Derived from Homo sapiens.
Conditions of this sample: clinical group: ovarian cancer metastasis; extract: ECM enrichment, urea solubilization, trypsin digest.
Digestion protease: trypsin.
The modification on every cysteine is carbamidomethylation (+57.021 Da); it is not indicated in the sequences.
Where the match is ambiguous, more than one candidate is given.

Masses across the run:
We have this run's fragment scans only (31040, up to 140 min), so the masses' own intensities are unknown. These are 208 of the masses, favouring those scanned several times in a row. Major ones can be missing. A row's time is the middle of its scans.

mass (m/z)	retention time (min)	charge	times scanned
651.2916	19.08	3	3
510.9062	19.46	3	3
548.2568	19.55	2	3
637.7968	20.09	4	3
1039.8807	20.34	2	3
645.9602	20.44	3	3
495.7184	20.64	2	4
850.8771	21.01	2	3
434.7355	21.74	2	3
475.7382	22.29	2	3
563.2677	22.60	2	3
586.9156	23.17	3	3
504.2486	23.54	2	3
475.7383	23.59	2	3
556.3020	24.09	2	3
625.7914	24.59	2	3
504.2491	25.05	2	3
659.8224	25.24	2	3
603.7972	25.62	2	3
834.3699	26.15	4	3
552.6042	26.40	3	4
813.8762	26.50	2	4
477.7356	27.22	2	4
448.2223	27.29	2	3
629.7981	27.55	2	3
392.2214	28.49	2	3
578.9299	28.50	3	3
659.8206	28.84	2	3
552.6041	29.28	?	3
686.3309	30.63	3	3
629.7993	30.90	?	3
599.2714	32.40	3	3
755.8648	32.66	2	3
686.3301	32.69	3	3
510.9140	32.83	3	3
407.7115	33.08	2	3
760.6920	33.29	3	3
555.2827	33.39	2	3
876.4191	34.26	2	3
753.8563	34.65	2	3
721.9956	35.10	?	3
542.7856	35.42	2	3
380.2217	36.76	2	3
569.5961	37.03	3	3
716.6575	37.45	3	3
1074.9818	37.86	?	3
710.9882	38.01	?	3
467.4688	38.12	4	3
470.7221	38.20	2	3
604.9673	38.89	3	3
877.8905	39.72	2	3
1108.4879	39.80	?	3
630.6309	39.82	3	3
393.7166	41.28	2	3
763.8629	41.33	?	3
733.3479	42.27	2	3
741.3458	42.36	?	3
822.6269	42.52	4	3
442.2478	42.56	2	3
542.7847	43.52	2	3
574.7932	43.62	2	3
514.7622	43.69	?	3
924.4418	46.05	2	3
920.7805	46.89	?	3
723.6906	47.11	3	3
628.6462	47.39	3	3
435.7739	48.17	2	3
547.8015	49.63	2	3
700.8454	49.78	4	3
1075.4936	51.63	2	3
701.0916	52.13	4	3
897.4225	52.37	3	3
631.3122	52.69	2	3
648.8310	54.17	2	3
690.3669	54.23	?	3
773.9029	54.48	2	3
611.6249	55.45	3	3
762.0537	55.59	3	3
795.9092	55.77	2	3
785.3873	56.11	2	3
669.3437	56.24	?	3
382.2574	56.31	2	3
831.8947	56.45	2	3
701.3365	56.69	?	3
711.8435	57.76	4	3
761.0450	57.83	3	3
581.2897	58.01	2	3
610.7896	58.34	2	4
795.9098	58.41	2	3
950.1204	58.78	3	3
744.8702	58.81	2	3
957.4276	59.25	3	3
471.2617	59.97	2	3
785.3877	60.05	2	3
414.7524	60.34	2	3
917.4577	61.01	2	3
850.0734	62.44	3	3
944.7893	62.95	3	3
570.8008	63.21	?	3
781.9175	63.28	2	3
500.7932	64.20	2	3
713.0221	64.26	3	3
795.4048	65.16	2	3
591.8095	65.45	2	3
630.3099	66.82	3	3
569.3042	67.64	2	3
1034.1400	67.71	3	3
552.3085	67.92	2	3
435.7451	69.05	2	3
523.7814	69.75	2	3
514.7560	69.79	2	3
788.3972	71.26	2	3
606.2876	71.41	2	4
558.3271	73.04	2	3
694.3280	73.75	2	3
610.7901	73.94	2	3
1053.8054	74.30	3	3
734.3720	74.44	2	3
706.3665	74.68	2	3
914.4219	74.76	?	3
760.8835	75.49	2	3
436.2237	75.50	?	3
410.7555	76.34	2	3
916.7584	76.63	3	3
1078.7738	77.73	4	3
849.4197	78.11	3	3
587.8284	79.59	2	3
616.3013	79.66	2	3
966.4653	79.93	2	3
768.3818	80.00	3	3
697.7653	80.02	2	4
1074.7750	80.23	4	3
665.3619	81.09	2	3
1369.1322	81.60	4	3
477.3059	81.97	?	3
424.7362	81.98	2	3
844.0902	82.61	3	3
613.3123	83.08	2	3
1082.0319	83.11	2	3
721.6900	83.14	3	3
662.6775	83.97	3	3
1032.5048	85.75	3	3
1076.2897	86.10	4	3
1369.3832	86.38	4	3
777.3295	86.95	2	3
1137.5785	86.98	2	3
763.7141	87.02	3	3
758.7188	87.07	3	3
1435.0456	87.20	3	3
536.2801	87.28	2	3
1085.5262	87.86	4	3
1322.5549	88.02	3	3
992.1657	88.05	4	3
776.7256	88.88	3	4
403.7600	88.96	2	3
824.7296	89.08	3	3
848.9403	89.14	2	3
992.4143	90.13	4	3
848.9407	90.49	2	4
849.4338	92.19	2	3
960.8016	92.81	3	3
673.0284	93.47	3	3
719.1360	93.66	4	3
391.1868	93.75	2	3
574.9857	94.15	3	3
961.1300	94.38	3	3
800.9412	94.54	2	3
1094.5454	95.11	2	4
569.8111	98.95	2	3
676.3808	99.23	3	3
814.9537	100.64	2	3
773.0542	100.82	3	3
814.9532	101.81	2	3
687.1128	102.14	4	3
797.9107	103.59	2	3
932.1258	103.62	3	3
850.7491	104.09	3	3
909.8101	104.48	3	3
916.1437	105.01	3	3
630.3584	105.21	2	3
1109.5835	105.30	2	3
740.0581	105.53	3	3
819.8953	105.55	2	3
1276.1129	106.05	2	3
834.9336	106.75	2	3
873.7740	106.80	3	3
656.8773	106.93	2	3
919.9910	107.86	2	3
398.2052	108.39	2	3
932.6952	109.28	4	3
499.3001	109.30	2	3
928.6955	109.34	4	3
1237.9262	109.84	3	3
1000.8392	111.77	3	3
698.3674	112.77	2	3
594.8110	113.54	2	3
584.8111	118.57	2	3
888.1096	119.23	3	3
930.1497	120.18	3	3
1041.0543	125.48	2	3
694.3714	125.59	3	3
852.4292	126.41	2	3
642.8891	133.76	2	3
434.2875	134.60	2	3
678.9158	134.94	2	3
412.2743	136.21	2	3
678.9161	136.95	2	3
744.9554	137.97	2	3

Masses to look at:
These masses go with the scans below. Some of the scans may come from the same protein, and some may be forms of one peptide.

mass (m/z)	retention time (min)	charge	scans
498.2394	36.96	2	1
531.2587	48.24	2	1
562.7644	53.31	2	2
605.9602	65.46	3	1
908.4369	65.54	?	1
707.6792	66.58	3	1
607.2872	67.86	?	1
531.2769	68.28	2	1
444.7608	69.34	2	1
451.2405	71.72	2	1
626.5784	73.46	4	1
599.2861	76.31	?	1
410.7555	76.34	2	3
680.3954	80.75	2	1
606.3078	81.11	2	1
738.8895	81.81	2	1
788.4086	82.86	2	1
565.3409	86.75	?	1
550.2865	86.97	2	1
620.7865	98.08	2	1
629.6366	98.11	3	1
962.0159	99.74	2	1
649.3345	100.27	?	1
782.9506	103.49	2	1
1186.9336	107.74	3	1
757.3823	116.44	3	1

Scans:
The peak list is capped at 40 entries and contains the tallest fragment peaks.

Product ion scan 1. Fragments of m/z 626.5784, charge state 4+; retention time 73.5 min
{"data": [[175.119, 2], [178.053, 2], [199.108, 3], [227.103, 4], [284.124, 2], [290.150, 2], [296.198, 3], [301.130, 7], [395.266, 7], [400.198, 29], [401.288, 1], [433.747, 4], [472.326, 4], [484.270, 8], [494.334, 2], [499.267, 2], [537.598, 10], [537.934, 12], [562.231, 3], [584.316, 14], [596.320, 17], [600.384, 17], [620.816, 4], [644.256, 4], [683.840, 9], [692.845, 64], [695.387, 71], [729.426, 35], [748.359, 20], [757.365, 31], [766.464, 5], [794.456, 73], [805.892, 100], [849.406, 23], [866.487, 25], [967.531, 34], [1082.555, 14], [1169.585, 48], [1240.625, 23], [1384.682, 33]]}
Rank 1: YHVPVVVVPEGSASDTHEQAILR
Confidence: firm, 99%
From: Dolichyl-diphosphooligosaccharide--protein glycosyltransferase subunit 2 (RPN2, P04844)
Ions assigned: y1 = 175.119; PE-CO internal = 199.108; PE internal = 227.103; PEG internal = 284.124; VPV internal = 296.198; b2 = 301.130; VPVV internal = 395.266; b3 = 400.198; y3 = 401.288; y7^2 = 433.747; y4 = 472.326; y8^2 = 484.270; PVVVV internal = 494.334; y15^3 = 537.598; y15^3 iso1 = 537.934; b5 = 596.320; y5 = 600.384; y11^2 = 620.816; y13-H2O^2 = 683.840; y13^2 = 692.845; b6 = 695.387; y6 = 729.426; y14-H2O^2 = 748.359; y14^2 = 757.365; a7 = 766.464; b7 = 794.456; y15^2 = 805.892; y7 = 866.487; y8 = 967.531; y9 = 1082.555; y10 = 1169.585; y11 = 1240.625; y13 = 1384.682

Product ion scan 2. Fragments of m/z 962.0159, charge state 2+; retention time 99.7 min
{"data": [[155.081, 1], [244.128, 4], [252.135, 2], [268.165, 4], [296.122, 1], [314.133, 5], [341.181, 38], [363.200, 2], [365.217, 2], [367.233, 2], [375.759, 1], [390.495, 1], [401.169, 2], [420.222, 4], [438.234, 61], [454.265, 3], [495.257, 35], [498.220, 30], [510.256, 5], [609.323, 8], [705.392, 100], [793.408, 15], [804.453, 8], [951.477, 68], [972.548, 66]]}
Rank 1: ASPSPTDPVVPAVPIGPPPAG
Confidence: good, 90%
From: Pyruvate carboxylase, mitochondrial (PC, P11498)
Ions assigned: GP internal = 155.081; y3 = 244.128; GPP internal = 252.135; VPA internal = 268.165; PTD-H2O internal = 296.122; PTD internal = 314.133; y4 = 341.181; PPPA internal = 363.200; PAVP internal = 365.217; VVPA internal = 367.233; SPTD internal = 401.169; y5 = 438.234; y6 = 495.257; PSPTD internal = 498.220; PTDPV internal = 510.256; PTDPVV internal = 609.323; y8 = 705.392; y9 = 804.453; b10 = 951.477; y11 = 972.548

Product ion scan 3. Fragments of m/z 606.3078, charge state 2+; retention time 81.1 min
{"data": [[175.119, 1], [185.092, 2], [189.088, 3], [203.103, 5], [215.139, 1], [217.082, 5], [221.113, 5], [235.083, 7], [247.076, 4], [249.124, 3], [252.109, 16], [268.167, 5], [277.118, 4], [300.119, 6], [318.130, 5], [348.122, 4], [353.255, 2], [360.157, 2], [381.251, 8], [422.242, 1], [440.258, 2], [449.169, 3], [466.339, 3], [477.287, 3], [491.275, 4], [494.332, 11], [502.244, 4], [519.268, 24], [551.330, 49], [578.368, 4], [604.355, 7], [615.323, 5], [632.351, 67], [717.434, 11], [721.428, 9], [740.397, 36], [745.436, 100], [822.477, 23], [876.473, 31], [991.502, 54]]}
Rank 1: NHPGLLLMDTT
Confidence: firm, 99%
From: Pyruvate carboxylase, mitochondrial (PC, P11498)
Ions assigned: DT-CO internal = 189.088; y2-H2O = 203.103; DT internal = 217.082; y2 = 221.113; b2-NH3 = 235.083; MD internal = 247.076; b2 = 252.109; PGL internal = 268.167; y3-H2O = 318.130; MDT internal = 348.122; LMD internal = 360.157; PGLL internal = 381.251; y4-H2O = 449.169; a5 = 491.275; PGLLL internal = 494.332; b5-NH3 = 502.244; b5 = 519.268; a6 = 604.355; b6-NH3 = 615.323; b6 = 632.351; b7 = 745.436; b8 = 876.473; b9 = 991.502

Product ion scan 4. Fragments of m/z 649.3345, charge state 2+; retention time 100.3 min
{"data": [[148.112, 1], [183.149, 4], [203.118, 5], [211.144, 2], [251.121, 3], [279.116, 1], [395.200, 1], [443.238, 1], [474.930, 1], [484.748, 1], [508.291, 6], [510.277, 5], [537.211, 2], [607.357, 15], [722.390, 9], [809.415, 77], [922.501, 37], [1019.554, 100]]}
Rank 1: FMPLSDVLYGR
Confidence: firm, 99%
From: ADP-ribosyl cyclase/cyclic ADP-ribose hydrolase 2 (BST1, Q10588)
Ions assigned: PL-CO internal = 183.149; PL internal = 211.144; a2 = 251.121; b2 = 279.116; y3 = 395.200; y4 = 508.291; y9^2 = 510.277; y5 = 607.357; y6 = 722.390; y7 = 809.415; y8 = 922.501; y9 = 1019.554

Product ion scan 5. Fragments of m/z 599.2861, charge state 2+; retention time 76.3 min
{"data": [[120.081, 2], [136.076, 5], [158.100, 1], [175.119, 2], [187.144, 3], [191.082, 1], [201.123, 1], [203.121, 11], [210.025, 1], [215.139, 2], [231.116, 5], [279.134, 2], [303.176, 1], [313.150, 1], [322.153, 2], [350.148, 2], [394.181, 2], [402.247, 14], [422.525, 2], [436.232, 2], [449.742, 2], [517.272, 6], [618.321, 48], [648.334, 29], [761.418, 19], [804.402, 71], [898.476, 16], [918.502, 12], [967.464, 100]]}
Rank 1: MVYWTDVAGR
Confidence: good, 90%
From: Nidogen-2 (NID2, Q14112)
Ions assigned: Imm-Y = 136.076; y1 = 175.119; a2 = 203.121; b2 = 231.116; y3 = 303.176; YW-CO internal = 322.153; YW internal = 350.148; b3 = 394.181; y4 = 402.247; y5 = 517.272; y6 = 618.321; y7 = 804.402; y8 = 967.464

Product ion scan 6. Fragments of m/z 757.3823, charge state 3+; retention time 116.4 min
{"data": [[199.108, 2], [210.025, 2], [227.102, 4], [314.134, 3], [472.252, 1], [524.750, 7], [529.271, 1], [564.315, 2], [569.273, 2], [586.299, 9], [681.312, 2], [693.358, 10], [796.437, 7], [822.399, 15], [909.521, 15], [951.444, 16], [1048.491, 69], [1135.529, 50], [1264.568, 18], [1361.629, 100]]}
Rank 1: GPAFVNPLIPESPEEEELFR
Confidence: firm, 99%
From: Acyl-coenzyme A thioesterase 9, mitochondrial (ACOT9, Q9Y305)
Ions assigned: PE-CO internal = 199.108; PE internal = 227.102; PES internal = 314.134; b5 = 472.252; y8^2 = 524.750; y4 = 564.315; b6-NH3 = 569.273; b6 = 586.299; y11^2 = 681.312; y5 = 693.358; b8 = 796.437; y6 = 822.399; b9 = 909.521; y7 = 951.444; y8 = 1048.491; y9 = 1135.529; y10 = 1264.568; y11 = 1361.629

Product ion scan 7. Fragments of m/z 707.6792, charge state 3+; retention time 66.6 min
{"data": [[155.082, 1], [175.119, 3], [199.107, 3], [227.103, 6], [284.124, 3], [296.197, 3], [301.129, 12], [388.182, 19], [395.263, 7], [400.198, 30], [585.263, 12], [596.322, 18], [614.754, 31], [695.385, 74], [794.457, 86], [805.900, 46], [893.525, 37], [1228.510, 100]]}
Against scan 1, this peptide measures about 382.27 Da lighter. Recurring here: that scan's b2, b3, b5, b6 and b7. Moved by the same mass, divided by the ion's charge: scan 1's y8 to 585.263 (y5 here), y15^2 to 614.754 (y12^2 here).
Rank 1: YHVPVVVVPEGSASDTHEQA
Confidence: good, 90%
From: Dolichyl-diphosphooligosaccharide--protein glycosyltransferase subunit 2 (RPN2, P04844)
Ions assigned: PE-CO internal = 199.107; PE internal = 227.103; PEG internal = 284.124; VPV internal = 296.197; b2 = 301.129; VPVV internal = 395.263; b3 = 400.198; y5 = 585.263; b5 = 596.322; y12^2 = 614.754; b6 = 695.385; b7 = 794.457; b8 = 893.525; y12 = 1228.510

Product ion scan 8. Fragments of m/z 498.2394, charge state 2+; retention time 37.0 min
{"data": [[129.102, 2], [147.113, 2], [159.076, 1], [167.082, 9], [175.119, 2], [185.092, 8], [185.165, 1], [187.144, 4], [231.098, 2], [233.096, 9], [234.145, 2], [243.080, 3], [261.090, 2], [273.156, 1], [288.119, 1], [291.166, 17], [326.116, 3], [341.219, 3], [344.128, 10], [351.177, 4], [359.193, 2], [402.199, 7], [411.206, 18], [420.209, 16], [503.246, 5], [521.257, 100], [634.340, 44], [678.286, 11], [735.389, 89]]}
Rank 1: EMTLTEGSK
Confidence: firm, 99%
From: Enoyl-CoA hydratase, mitochondrial (ECHS1, P30084)
Ions assigned: y1-H2O = 129.102; y1 = 147.113; TE internal = 231.098; a2 = 233.096; y2 = 234.145; b2-H2O = 243.080; b2 = 261.090; y3-H2O = 273.156; TEG internal = 288.119; y3 = 291.166; b3-H2O = 344.128; y7-H2O^2 = 359.193; y4-H2O = 402.199; y4 = 420.209; y5-H2O = 503.246; y5 = 521.257; y6 = 634.340; y7 = 735.389

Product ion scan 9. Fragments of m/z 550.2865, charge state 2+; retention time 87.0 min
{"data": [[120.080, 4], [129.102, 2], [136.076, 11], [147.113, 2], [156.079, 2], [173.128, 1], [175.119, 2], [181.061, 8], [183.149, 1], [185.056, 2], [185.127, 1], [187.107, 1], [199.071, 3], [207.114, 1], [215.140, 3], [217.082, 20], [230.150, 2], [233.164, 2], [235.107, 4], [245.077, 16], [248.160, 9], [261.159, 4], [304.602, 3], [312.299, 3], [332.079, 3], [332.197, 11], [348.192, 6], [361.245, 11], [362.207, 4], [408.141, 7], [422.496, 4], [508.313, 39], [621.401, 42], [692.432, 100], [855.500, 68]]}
Rank 1: DEYAIFLTK
Confidence: firm, 99%
From: Protein AMBP (AMBP, P02760)
Ions assigned: Imm-F = 120.080; y1-H2O = 129.102; Imm-Y = 136.076; y1 = 147.113; AI internal = 185.127; YA-CO internal = 207.114; LT internal = 215.140; a2 = 217.082; y2-H2O = 230.150; IF-CO internal = 233.164; YA internal = 235.107; b2 = 245.077; y2 = 248.160; IF internal = 261.159; AIF internal = 332.197; YAI internal = 348.192; y3 = 361.245; FLT internal = 362.207; b3 = 408.141; y4 = 508.313; y5 = 621.401; y6 = 692.432; y7 = 855.500

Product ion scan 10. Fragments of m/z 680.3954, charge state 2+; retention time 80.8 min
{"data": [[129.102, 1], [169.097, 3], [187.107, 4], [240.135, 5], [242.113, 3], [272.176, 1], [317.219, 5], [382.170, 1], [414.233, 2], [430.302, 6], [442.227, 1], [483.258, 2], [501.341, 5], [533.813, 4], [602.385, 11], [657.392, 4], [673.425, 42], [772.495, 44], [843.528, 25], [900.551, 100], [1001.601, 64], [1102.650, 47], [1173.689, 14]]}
Rank 1: VSATTGAVATALGLK
Confidence: firm, 99%
From: Sideroflexin-3 (SFXN3, Q9BWM7)
Ions assigned: y1-H2O = 129.102; b2-H2O = 169.097; b2 = 187.107; b3-H2O = 240.135; y3 = 317.219; y4 = 430.302; b5-H2O = 442.227; y5 = 501.341; y6 = 602.385; y7 = 673.425; y8 = 772.495; y9 = 843.528; y10 = 900.551; y11 = 1001.601; y12 = 1102.650; y13 = 1173.689

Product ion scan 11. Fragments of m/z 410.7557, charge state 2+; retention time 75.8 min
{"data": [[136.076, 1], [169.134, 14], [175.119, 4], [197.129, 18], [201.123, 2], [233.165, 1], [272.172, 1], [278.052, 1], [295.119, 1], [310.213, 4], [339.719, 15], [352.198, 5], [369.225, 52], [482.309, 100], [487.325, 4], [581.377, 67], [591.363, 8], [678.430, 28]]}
Rank 1: AAVPLPPR
Confidence: fair, 65%
Other contenders: AAPVLPPR, speculative, 25%
From: Methyl-CpG-binding domain protein 6 (MBD6, Q96DN6), if the peptide is right
Ions assigned (top candidate): VP-CO internal = 169.134; y1 = 175.119; VP internal = 197.129; y2 = 272.172; VPL internal = 310.213; y6^2 = 339.719; y3-NH3 = 352.198; y3 = 369.225; y4 = 482.309; y6 = 678.430

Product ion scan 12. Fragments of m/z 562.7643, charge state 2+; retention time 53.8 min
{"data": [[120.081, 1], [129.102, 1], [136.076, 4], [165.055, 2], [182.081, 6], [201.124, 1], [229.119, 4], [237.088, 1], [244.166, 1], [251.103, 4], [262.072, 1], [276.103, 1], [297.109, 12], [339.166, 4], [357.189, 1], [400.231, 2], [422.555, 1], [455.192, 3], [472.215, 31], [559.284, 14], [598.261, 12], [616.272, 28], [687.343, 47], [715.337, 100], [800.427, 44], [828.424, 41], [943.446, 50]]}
Rank 1: RAEDGSVIDY
Confidence: firm, 99%
From: Annexin A2 (ANXA2, P07355) (or a close relative)
Ions assigned: Imm-Y = 136.076; y1 = 182.081; ID-CO internal = 201.124; ID internal = 229.119; y2 = 297.109; b3 = 357.189; b4-NH3 = 455.192; b4 = 472.215; b6-H2O = 598.261; b6 = 616.272; a7 = 687.343; b7 = 715.337; a8 = 800.427; b8 = 828.424; b9 = 943.446

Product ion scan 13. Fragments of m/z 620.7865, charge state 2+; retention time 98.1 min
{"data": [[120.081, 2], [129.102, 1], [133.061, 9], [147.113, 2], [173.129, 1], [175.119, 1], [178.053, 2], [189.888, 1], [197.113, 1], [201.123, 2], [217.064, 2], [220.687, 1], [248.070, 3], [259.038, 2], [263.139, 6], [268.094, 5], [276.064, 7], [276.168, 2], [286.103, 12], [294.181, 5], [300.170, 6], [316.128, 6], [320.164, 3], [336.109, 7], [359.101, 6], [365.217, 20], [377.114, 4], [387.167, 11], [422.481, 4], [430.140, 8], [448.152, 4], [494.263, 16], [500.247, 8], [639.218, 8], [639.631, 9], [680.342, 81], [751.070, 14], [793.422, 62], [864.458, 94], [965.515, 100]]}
Rank 1: N[Deamidated]CTAIWEAFK
Confidence: firm, 99%
From: ADP-ribosyl cyclase/cyclic ADP-ribose hydrolase 2 (BST1, Q10588)
Ions assigned: Imm-F = 120.081; y1-H2O = 129.102; y1 = 147.113; a2 = 248.070; b2-NH3 = 259.038; b2 = 276.064; y2 = 294.181; IW internal = 300.170; WE internal = 316.128; b3-H2O = 359.101; y3 = 365.217; b3 = 377.114; WEA internal = 387.167; b4-H2O = 430.140; b4 = 448.152; y4 = 494.263; AIWE internal = 500.247; y5 = 680.342; y6 = 793.422; y7 = 864.458; y8 = 965.515

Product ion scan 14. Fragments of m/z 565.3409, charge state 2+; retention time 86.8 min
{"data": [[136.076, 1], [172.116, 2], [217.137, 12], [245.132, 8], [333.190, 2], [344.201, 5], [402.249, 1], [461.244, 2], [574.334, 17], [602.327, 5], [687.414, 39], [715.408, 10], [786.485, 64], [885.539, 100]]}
Rank 1: MLVVLLQGTR
Confidence: firm, 99%
From: Annexin A6 (ANXA6, P08133)
Ions assigned: a2 = 217.137; b2 = 245.132; y3 = 333.190; b3 = 344.201; y4 = 461.244; y5 = 574.334; y6 = 687.414; y7 = 786.485; y8 = 885.539

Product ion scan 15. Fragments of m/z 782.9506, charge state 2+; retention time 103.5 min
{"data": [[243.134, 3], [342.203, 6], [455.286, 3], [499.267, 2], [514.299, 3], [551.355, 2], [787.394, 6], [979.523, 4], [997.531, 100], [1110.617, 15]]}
Rank 1: IEVLLPLGSEPELR
Confidence: good, 90%
From: Acyl-coenzyme A thioesterase 9, mitochondrial (ACOT9, Q9Y305)
Ions assigned: b2 = 243.134; b3 = 342.203; b4 = 455.286; y9^2 = 499.267; y4 = 514.299; y7 = 787.394; y9-H2O = 979.523; y9 = 997.531; y10 = 1110.617

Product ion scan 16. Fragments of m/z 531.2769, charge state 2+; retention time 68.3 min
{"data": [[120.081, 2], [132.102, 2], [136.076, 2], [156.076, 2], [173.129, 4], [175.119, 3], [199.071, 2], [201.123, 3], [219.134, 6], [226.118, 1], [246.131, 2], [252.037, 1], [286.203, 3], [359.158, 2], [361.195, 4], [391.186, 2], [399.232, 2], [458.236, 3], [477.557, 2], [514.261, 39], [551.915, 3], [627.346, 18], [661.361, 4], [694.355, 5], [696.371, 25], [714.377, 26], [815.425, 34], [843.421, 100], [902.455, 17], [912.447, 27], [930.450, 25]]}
Rank 1: RLEDLSESI
Confidence: firm, 99%
From: Transmembrane emp24 domain-containing protein 10 (TMED10, P49755)
Ions assigned: y1 = 132.102; y2-H2O = 201.123; y2 = 219.134; b3 = 399.232; b4 = 514.261; b5 = 627.346; b6-H2O = 696.371; b6 = 714.377; a7 = 815.425; b7 = 843.421; a8 = 902.455; b8-H2O = 912.447; b8 = 930.450

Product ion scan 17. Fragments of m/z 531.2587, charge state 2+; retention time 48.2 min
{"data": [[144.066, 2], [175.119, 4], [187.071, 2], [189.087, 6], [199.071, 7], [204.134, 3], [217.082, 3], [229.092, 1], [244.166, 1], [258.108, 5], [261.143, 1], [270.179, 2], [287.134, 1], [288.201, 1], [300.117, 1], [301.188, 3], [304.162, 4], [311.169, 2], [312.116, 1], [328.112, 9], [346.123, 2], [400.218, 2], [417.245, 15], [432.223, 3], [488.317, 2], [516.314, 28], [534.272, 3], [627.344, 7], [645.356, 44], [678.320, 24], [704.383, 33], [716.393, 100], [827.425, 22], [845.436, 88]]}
Rank 1: DTEAEVLER
Confidence: firm, 99%
From: 4-trimethylaminobutyraldehyde dehydrogenase (ALDH9A1, P49189)
Ions assigned: y1 = 175.119; a2 = 189.087; b2-H2O = 199.071; b2 = 217.082; y2-NH3 = 287.134; y2 = 304.162; b3-H2O = 328.112; b3 = 346.123; y3-NH3 = 400.218; y3 = 417.245; y4 = 516.314; y5-H2O = 627.344; y5 = 645.356; y6 = 716.393; y7-H2O = 827.425; y7 = 845.436

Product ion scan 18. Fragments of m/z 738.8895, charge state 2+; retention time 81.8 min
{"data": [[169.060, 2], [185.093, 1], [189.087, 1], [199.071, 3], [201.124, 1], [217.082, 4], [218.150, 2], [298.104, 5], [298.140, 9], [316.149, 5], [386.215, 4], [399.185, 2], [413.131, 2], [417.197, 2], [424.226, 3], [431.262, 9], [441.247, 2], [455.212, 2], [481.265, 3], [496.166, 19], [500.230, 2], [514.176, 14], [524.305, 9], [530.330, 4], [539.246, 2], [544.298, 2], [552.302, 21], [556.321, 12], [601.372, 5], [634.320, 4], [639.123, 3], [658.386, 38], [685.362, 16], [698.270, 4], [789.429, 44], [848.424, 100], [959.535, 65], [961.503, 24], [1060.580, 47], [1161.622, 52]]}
Rank 1: DTVTTGLMGAVNVAK
Confidence: firm, 99%
From: Perilipin-4 (PLIN4, Q96Q06)
Ions assigned: a2 = 189.087; b2-H2O = 199.071; y2-NH3 = 201.124; b2 = 217.082; y2 = 218.150; b3-H2O = 298.140; b3 = 316.149; b4-H2O = 399.185; b4 = 417.197; y4 = 431.262; b5-H2O = 500.230; y5 = 530.330; y6 = 601.372; y7 = 658.386; y8 = 789.429; y10 = 959.535; y11 = 1060.580; y12 = 1161.622

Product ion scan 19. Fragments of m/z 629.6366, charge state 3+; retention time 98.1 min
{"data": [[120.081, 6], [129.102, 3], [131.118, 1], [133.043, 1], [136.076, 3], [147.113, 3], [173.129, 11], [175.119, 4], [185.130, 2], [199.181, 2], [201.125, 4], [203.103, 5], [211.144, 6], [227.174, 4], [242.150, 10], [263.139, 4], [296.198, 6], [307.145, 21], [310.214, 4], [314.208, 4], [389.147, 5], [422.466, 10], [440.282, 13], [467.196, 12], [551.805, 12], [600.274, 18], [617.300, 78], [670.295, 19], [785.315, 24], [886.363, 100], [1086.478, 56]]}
Rank 1: LQFNNIASITDDTFCK
Confidence: firm, 99%
From: Mimecan (OGN, P20774)
Ions assigned: Imm-F = 120.081; y1-H2O = 129.102; Imm-C(cam) = 133.043; y1 = 147.113; SI-CO internal = 173.129; IA internal = 185.130; SI internal = 201.125; b2 = 242.150; y2 = 307.145; b5-NH3 = 600.274; b5 = 617.300; y5 = 670.295; y6 = 785.315; y7 = 886.363; y9 = 1086.478

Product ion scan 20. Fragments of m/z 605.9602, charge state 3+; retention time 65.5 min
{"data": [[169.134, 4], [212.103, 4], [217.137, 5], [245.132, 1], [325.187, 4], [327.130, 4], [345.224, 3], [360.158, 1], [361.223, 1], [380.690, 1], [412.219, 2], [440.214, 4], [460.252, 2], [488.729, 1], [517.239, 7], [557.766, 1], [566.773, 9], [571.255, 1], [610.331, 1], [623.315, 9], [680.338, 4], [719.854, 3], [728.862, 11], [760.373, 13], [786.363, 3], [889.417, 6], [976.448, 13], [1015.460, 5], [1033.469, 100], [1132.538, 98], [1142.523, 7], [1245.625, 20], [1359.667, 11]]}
Rank 1: IMDPNIVGSEHYDVAR
Confidence: firm, 99%
From: ATP synthase F(1) complex subunit beta, mitochondrial (ATP5F1B, P06576)
Ions assigned: PN internal = 212.103; a2 = 217.137; b2 = 245.132; PNI internal = 325.187; DPN internal = 327.130; y3 = 345.224; b3 = 360.158; y6^2 = 380.690; DPNI internal = 440.214; y4 = 460.252; y8^2 = 488.729; y9^2 = 517.239; y10-H2O^2 = 557.766; y10^2 = 566.773; b5 = 571.255; y5 = 623.315; y12^2 = 680.338; y13-H2O^2 = 719.854; y13^2 = 728.862; y6 = 760.373; y7 = 889.417; y8 = 976.448; y9-H2O = 1015.460; y9 = 1033.469; y10 = 1132.538; y11 = 1245.625; y12 = 1359.667

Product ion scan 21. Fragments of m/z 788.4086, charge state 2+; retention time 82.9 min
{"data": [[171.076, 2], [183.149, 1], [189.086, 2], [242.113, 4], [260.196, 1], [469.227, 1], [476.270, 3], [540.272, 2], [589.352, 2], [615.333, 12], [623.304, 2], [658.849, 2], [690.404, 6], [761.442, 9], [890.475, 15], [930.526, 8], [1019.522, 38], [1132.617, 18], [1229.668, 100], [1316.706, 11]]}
Rank 1: TSASPLEEATLSELK
Confidence: firm, 99%
From: ATP synthase peripheral stalk subunit OSCP, mitochondrial (ATP5PO, P48047)
Ions assigned: b2-H2O = 171.076; b2 = 189.086; b3-H2O = 242.113; y2 = 260.196; PLEE internal = 469.227; y4 = 476.270; y5 = 589.352; y11^2 = 615.333; y12^2 = 658.849; y6 = 690.404; y7 = 761.442; y8 = 890.475; y9 = 1019.522; y10 = 1132.617; y11 = 1229.668; y12 = 1316.706

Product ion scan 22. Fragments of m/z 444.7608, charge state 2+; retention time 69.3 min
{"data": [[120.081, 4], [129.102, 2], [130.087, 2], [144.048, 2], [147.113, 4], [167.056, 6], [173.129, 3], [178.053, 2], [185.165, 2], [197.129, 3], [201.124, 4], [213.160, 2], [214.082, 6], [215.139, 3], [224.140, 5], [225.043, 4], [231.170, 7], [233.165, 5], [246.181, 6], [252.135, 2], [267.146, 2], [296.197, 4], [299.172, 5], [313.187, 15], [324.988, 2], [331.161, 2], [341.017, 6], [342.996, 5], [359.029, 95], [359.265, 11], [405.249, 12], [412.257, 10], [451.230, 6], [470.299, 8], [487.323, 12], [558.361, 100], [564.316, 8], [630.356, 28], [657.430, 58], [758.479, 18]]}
Rank 1: [Carbamyl]-STVAQLVK
Confidence: good, 85%
From: ATP synthase F(1) complex subunit alpha, mitochondrial (ATP5F1A, P25705)
Ions assigned: y1-H2O = 129.102; y1-NH3 = 130.087; y1 = 147.113; TV-CO internal = 173.129; LV-CO internal = 185.165; TV internal = 201.124; LV internal = 213.160; b2-H2O = 214.082; y2 = 246.181; VAQ internal = 299.172; AQL internal = 313.187; b3 = 331.161; y3 = 359.265; VAQL internal = 412.257; y4-NH3 = 470.299; y4 = 487.323; y5 = 558.361; y6 = 657.430; y7 = 758.479

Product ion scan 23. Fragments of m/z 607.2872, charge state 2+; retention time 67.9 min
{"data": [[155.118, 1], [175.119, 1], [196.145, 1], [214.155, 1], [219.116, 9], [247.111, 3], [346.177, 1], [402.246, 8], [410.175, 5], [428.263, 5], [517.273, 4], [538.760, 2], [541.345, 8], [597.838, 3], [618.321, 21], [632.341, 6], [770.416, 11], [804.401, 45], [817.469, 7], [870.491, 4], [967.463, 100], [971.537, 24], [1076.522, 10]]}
Relative to scan 5, the neutral mass is about 16.00 Da heavier. Recurring here: that scan's y1, y4, y5, y6, y7 and y8. Moved by the same mass: that scan's b2 to 247.111, b3 to 410.175.
Rank 1: M[Oxidation]VYWTDVAGR
Confidence: firm, 99%
From: Nidogen-2 (NID2, Q14112)
Ions assigned: y1 = 175.119; a2 = 219.116; b2 = 247.111; b3-CH4SO = 346.177; y4 = 402.246; b3 = 410.175; y5 = 517.273; y6 = 618.321; y7 = 804.401; y8 = 967.463

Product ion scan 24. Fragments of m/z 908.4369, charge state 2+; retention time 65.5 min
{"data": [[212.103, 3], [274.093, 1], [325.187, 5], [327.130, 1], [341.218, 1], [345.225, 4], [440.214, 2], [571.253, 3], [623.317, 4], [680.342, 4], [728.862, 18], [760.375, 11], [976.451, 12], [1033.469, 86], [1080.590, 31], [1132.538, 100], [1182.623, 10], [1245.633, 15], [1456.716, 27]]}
Same neutral mass as scan 20, at another charge and at about the same time. Recurring here: that scan's y5, y6, y8, y9, y10, y11, y12^2 and y13^2.
Rank 1: IMDPNIVGSEHYDVAR
Confidence: firm, 99%
From: ATP synthase F(1) complex subunit beta, mitochondrial (ATP5F1B, P06576)
Ions assigned: PN internal = 212.103; PNI internal = 325.187; DPN internal = 327.130; y3 = 345.225; DPNI internal = 440.214; b5 = 571.253; y5 = 623.317; y12^2 = 680.342; y13^2 = 728.862; y6 = 760.375; y8 = 976.451; y9 = 1033.469; y10 = 1132.538; y11 = 1245.633; y13 = 1456.716

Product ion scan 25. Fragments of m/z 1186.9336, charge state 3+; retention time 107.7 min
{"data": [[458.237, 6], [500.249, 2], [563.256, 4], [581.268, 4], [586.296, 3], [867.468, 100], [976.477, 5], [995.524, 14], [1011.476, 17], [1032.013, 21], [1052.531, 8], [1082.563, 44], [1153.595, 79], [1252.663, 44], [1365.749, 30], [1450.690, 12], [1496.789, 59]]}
Rank 1: TAGPQGSPLSDPDVQITGNNIMLVASQPALQGPER
Confidence: good, 90%
From: Basement membrane-specific heparan sulfate proteoglycan core protein (HSPG2, P98160)
Ions assigned: y4 = 458.237; b7-H2O = 581.268; y5 = 586.296; y8 = 867.468; y9 = 995.524; b11 = 1011.476; y10 = 1082.563; y11 = 1153.595; y12 = 1252.663; y13 = 1365.749; b15 = 1450.690; y14 = 1496.789

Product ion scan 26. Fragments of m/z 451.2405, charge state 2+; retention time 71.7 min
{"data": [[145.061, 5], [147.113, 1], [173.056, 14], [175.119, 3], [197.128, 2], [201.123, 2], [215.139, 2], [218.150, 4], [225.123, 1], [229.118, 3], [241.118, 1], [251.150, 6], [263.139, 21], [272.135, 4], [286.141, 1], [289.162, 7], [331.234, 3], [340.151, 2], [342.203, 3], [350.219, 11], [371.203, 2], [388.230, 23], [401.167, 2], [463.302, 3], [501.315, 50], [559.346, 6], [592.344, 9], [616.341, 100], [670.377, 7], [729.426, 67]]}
Rank 1: GDLDINVR
Confidence: good, 95%
From: Bridge-like lipid transfer protein family member 2 (BLTP2, Q14667)
Ions assigned: a2 = 145.061; b2 = 173.056; y1 = 175.119; DL-CO internal = 201.123; DL internal = 229.118; b3 = 286.141; LDI internal = 342.203; y3-NH3 = 371.203; y3 = 388.230; b4 = 401.167; y4 = 501.315; y5 = 616.341; y6 = 729.426

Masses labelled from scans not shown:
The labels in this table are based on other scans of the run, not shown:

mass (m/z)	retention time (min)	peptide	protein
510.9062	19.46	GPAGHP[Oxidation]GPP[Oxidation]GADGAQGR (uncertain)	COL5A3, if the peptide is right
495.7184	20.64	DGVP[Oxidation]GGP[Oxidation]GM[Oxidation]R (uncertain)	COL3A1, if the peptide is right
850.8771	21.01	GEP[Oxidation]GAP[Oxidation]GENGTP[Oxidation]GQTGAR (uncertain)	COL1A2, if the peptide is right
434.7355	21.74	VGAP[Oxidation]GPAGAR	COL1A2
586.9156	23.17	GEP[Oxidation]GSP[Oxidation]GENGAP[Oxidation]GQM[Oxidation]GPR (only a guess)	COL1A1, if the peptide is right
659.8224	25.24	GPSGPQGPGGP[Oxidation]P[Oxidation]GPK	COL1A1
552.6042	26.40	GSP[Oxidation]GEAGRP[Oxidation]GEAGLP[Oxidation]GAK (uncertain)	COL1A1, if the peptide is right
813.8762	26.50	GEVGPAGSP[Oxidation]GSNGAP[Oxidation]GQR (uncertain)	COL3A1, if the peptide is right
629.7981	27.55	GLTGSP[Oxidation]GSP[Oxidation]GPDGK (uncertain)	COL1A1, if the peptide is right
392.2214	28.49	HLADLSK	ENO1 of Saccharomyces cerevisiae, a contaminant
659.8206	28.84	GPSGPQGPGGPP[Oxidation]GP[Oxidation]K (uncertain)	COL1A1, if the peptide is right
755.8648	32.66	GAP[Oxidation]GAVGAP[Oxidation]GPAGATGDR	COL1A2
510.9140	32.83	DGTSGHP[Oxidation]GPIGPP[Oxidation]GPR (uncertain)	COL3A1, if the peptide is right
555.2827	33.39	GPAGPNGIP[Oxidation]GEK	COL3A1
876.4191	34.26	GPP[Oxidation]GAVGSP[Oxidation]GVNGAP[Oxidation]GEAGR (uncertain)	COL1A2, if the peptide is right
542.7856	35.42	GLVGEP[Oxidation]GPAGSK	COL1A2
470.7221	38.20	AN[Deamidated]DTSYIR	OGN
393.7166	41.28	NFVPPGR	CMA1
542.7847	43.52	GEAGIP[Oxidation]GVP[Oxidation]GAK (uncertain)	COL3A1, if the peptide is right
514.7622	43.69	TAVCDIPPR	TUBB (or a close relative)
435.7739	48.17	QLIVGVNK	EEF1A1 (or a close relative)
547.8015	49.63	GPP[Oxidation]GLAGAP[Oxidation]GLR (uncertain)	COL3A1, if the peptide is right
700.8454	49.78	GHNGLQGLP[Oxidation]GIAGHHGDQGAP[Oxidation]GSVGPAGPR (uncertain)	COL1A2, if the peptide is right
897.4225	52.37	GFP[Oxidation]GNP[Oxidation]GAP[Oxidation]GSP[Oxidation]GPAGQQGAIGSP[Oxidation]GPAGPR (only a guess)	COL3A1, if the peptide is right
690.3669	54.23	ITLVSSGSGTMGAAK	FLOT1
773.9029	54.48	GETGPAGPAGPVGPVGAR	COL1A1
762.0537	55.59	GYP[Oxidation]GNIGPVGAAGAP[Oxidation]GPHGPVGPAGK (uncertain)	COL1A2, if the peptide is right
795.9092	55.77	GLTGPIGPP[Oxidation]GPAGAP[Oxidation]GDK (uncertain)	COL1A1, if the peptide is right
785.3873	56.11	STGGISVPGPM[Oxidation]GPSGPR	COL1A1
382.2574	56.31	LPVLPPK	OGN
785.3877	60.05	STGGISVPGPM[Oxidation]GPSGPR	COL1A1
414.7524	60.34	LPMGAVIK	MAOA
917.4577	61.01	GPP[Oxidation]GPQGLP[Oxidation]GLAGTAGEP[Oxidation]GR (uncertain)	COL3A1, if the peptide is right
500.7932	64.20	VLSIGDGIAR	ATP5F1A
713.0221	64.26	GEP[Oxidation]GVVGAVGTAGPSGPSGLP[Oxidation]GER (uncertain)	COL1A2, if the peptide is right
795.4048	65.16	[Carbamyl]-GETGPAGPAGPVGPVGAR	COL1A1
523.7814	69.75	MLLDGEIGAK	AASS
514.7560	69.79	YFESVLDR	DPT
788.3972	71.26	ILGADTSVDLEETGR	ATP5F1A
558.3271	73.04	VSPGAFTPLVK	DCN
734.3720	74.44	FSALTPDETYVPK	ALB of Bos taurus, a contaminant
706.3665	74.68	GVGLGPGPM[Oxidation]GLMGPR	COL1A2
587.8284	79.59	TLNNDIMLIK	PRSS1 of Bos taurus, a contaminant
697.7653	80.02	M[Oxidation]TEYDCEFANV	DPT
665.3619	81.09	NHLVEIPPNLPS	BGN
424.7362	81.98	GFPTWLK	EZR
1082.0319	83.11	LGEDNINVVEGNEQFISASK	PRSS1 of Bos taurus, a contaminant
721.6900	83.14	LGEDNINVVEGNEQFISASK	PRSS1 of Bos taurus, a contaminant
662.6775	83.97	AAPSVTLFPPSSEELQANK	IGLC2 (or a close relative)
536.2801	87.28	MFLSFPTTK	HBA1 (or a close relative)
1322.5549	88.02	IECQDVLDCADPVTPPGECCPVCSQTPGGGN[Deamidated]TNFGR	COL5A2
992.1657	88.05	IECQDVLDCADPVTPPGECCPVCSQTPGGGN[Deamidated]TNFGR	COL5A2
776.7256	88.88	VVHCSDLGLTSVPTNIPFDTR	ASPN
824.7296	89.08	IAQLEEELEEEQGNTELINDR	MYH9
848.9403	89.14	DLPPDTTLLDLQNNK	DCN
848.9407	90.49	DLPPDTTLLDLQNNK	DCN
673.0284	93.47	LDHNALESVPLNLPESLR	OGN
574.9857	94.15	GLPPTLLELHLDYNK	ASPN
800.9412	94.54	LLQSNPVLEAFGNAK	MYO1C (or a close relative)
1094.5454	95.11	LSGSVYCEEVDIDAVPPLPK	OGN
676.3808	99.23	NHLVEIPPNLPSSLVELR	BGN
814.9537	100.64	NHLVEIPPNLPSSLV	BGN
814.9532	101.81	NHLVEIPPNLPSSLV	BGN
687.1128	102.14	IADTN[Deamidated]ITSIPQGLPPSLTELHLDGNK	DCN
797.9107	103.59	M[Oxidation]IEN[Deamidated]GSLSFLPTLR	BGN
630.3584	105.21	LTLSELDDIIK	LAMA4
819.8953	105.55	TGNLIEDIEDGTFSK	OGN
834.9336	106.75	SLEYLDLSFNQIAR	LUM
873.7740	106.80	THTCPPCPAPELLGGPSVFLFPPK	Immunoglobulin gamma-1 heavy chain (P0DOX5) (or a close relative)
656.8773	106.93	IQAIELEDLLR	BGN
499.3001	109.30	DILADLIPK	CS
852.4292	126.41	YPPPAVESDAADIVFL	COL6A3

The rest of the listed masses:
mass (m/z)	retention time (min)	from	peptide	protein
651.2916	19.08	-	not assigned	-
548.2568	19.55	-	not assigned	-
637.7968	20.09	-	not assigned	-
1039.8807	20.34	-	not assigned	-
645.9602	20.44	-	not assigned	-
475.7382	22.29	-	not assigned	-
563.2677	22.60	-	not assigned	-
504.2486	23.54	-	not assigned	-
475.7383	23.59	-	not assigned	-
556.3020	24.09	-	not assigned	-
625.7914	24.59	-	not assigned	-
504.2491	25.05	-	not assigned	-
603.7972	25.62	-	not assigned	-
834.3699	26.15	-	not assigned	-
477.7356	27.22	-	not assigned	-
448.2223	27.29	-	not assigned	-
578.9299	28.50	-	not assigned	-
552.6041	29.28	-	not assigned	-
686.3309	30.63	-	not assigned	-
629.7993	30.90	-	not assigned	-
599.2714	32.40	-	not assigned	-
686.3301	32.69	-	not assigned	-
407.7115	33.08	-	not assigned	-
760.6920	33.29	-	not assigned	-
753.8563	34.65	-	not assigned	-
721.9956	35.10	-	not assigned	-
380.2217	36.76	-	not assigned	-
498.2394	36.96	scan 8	EMTLTEGSK	ECHS1
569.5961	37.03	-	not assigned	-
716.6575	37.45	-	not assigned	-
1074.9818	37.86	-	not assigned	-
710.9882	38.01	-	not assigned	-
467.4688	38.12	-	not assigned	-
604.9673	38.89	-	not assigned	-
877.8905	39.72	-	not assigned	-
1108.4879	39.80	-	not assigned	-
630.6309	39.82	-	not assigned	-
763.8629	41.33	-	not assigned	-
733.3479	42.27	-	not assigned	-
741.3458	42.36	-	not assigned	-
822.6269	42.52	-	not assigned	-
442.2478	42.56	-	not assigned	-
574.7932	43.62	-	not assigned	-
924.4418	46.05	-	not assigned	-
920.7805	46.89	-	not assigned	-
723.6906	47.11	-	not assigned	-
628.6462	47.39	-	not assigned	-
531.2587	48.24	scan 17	DTEAEVLER	ALDH9A1
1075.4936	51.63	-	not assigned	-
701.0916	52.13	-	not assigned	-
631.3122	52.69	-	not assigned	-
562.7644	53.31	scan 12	RAEDGSVIDY	ANXA2 (or a close relative)
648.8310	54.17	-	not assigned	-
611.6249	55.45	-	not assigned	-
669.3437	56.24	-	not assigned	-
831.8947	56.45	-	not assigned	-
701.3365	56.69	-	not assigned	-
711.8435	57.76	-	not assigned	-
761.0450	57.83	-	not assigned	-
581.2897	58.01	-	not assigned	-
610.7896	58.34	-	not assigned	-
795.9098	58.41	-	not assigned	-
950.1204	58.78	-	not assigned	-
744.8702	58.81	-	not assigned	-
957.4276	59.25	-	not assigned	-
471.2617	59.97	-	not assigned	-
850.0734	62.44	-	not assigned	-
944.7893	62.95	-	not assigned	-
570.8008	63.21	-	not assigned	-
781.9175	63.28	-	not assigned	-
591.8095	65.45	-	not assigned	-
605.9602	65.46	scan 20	IMDPNIVGSEHYDVAR	ATP5F1B
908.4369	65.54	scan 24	IMDPNIVGSEHYDVAR	ATP5F1B
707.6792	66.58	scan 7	YHVPVVVVPEGSASDTHEQA	RPN2
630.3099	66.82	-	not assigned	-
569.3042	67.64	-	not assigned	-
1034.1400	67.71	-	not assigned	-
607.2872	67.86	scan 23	M[Oxidation]VYWTDVAGR	NID2
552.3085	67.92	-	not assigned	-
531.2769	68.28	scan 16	RLEDLSESI	TMED10
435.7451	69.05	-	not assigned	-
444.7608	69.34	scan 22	[Carbamyl]-STVAQLVK	ATP5F1A
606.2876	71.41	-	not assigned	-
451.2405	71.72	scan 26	GDLDINVR	BLTP2
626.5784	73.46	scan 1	YHVPVVVVPEGSASDTHEQAILR	RPN2
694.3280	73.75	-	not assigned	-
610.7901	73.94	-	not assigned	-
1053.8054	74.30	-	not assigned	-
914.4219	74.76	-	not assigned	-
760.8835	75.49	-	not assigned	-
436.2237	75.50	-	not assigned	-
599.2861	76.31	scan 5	MVYWTDVAGR	NID2
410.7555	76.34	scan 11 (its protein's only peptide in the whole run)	AAVPLPPR (uncertain)	MBD6, if the peptide is right (rests on one peptide)
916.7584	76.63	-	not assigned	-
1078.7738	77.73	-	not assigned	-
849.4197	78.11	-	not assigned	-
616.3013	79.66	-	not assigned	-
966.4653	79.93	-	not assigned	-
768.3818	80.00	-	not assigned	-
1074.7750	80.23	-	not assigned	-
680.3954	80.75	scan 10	VSATTGAVATALGLK	SFXN3
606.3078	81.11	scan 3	NHPGLLLMDTT	PC
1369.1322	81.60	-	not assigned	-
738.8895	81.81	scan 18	DTVTTGLMGAVNVAK	PLIN4
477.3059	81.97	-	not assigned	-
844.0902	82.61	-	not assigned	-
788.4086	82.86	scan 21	TSASPLEEATLSELK	ATP5PO
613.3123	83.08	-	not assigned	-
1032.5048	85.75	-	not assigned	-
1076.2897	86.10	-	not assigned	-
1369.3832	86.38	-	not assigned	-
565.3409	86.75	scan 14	MLVVLLQGTR	ANXA6
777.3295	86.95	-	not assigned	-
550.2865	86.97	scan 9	DEYAIFLTK	AMBP
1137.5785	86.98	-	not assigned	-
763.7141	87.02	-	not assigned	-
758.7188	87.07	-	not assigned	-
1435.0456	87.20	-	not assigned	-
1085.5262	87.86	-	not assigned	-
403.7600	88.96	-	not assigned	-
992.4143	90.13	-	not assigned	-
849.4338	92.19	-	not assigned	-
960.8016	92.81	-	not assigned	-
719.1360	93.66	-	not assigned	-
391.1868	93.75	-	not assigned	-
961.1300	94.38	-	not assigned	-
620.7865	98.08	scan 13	N[Deamidated]CTAIWEAFK	BST1
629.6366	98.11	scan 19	LQFNNIASITDDTFCK	OGN
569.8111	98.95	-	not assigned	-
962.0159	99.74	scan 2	ASPSPTDPVVPAVPIGPPPAG	PC
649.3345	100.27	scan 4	FMPLSDVLYGR	BST1
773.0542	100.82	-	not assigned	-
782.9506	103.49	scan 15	IEVLLPLGSEPELR	ACOT9
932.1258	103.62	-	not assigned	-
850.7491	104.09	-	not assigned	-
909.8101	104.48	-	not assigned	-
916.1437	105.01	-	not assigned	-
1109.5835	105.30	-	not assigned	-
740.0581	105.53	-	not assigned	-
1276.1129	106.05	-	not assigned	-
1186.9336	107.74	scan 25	TAGPQGSPLSDPDVQITGNNIMLVASQPALQGPER	HSPG2
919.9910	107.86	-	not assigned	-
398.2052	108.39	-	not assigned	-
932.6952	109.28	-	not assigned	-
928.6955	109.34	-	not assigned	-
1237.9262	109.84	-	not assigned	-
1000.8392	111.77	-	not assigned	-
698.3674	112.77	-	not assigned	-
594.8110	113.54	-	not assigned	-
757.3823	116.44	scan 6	GPAFVNPLIPESPEEEELFR	ACOT9
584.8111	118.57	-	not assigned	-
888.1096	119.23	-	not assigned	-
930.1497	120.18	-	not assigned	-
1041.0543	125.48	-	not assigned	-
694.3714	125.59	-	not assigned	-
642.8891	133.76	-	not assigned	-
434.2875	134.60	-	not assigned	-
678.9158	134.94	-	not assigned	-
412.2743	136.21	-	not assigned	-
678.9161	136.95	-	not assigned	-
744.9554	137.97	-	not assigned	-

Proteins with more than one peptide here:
- Scans 1 and 7: 2 peptides of Dolichyl-diphosphooligosaccharide--protein glycosyltransferase subunit 2 (RPN2, P04844). These scans cover residues 267-289 of its 631 residues.
- Scans 2 and 3: 2 peptides of Pyruvate carboxylase, mitochondrial (PC, P11498). These scans cover residues 520-540 and 559-569 of its 1178 residues.
- Scans 4 and 13: 2 peptides of ADP-ribosyl cyclase/cyclic ADP-ribose hydrolase 2 (BST1, Q10588). These scans cover residues 66-75 and 126-136 of its 318 residues.
- Scans 6 and 15: 2 peptides of Acyl-coenzyme A thioesterase 9, mitochondrial (ACOT9, Q9Y305). These scans cover residues 88-101 and 212-231 of its 439 residues.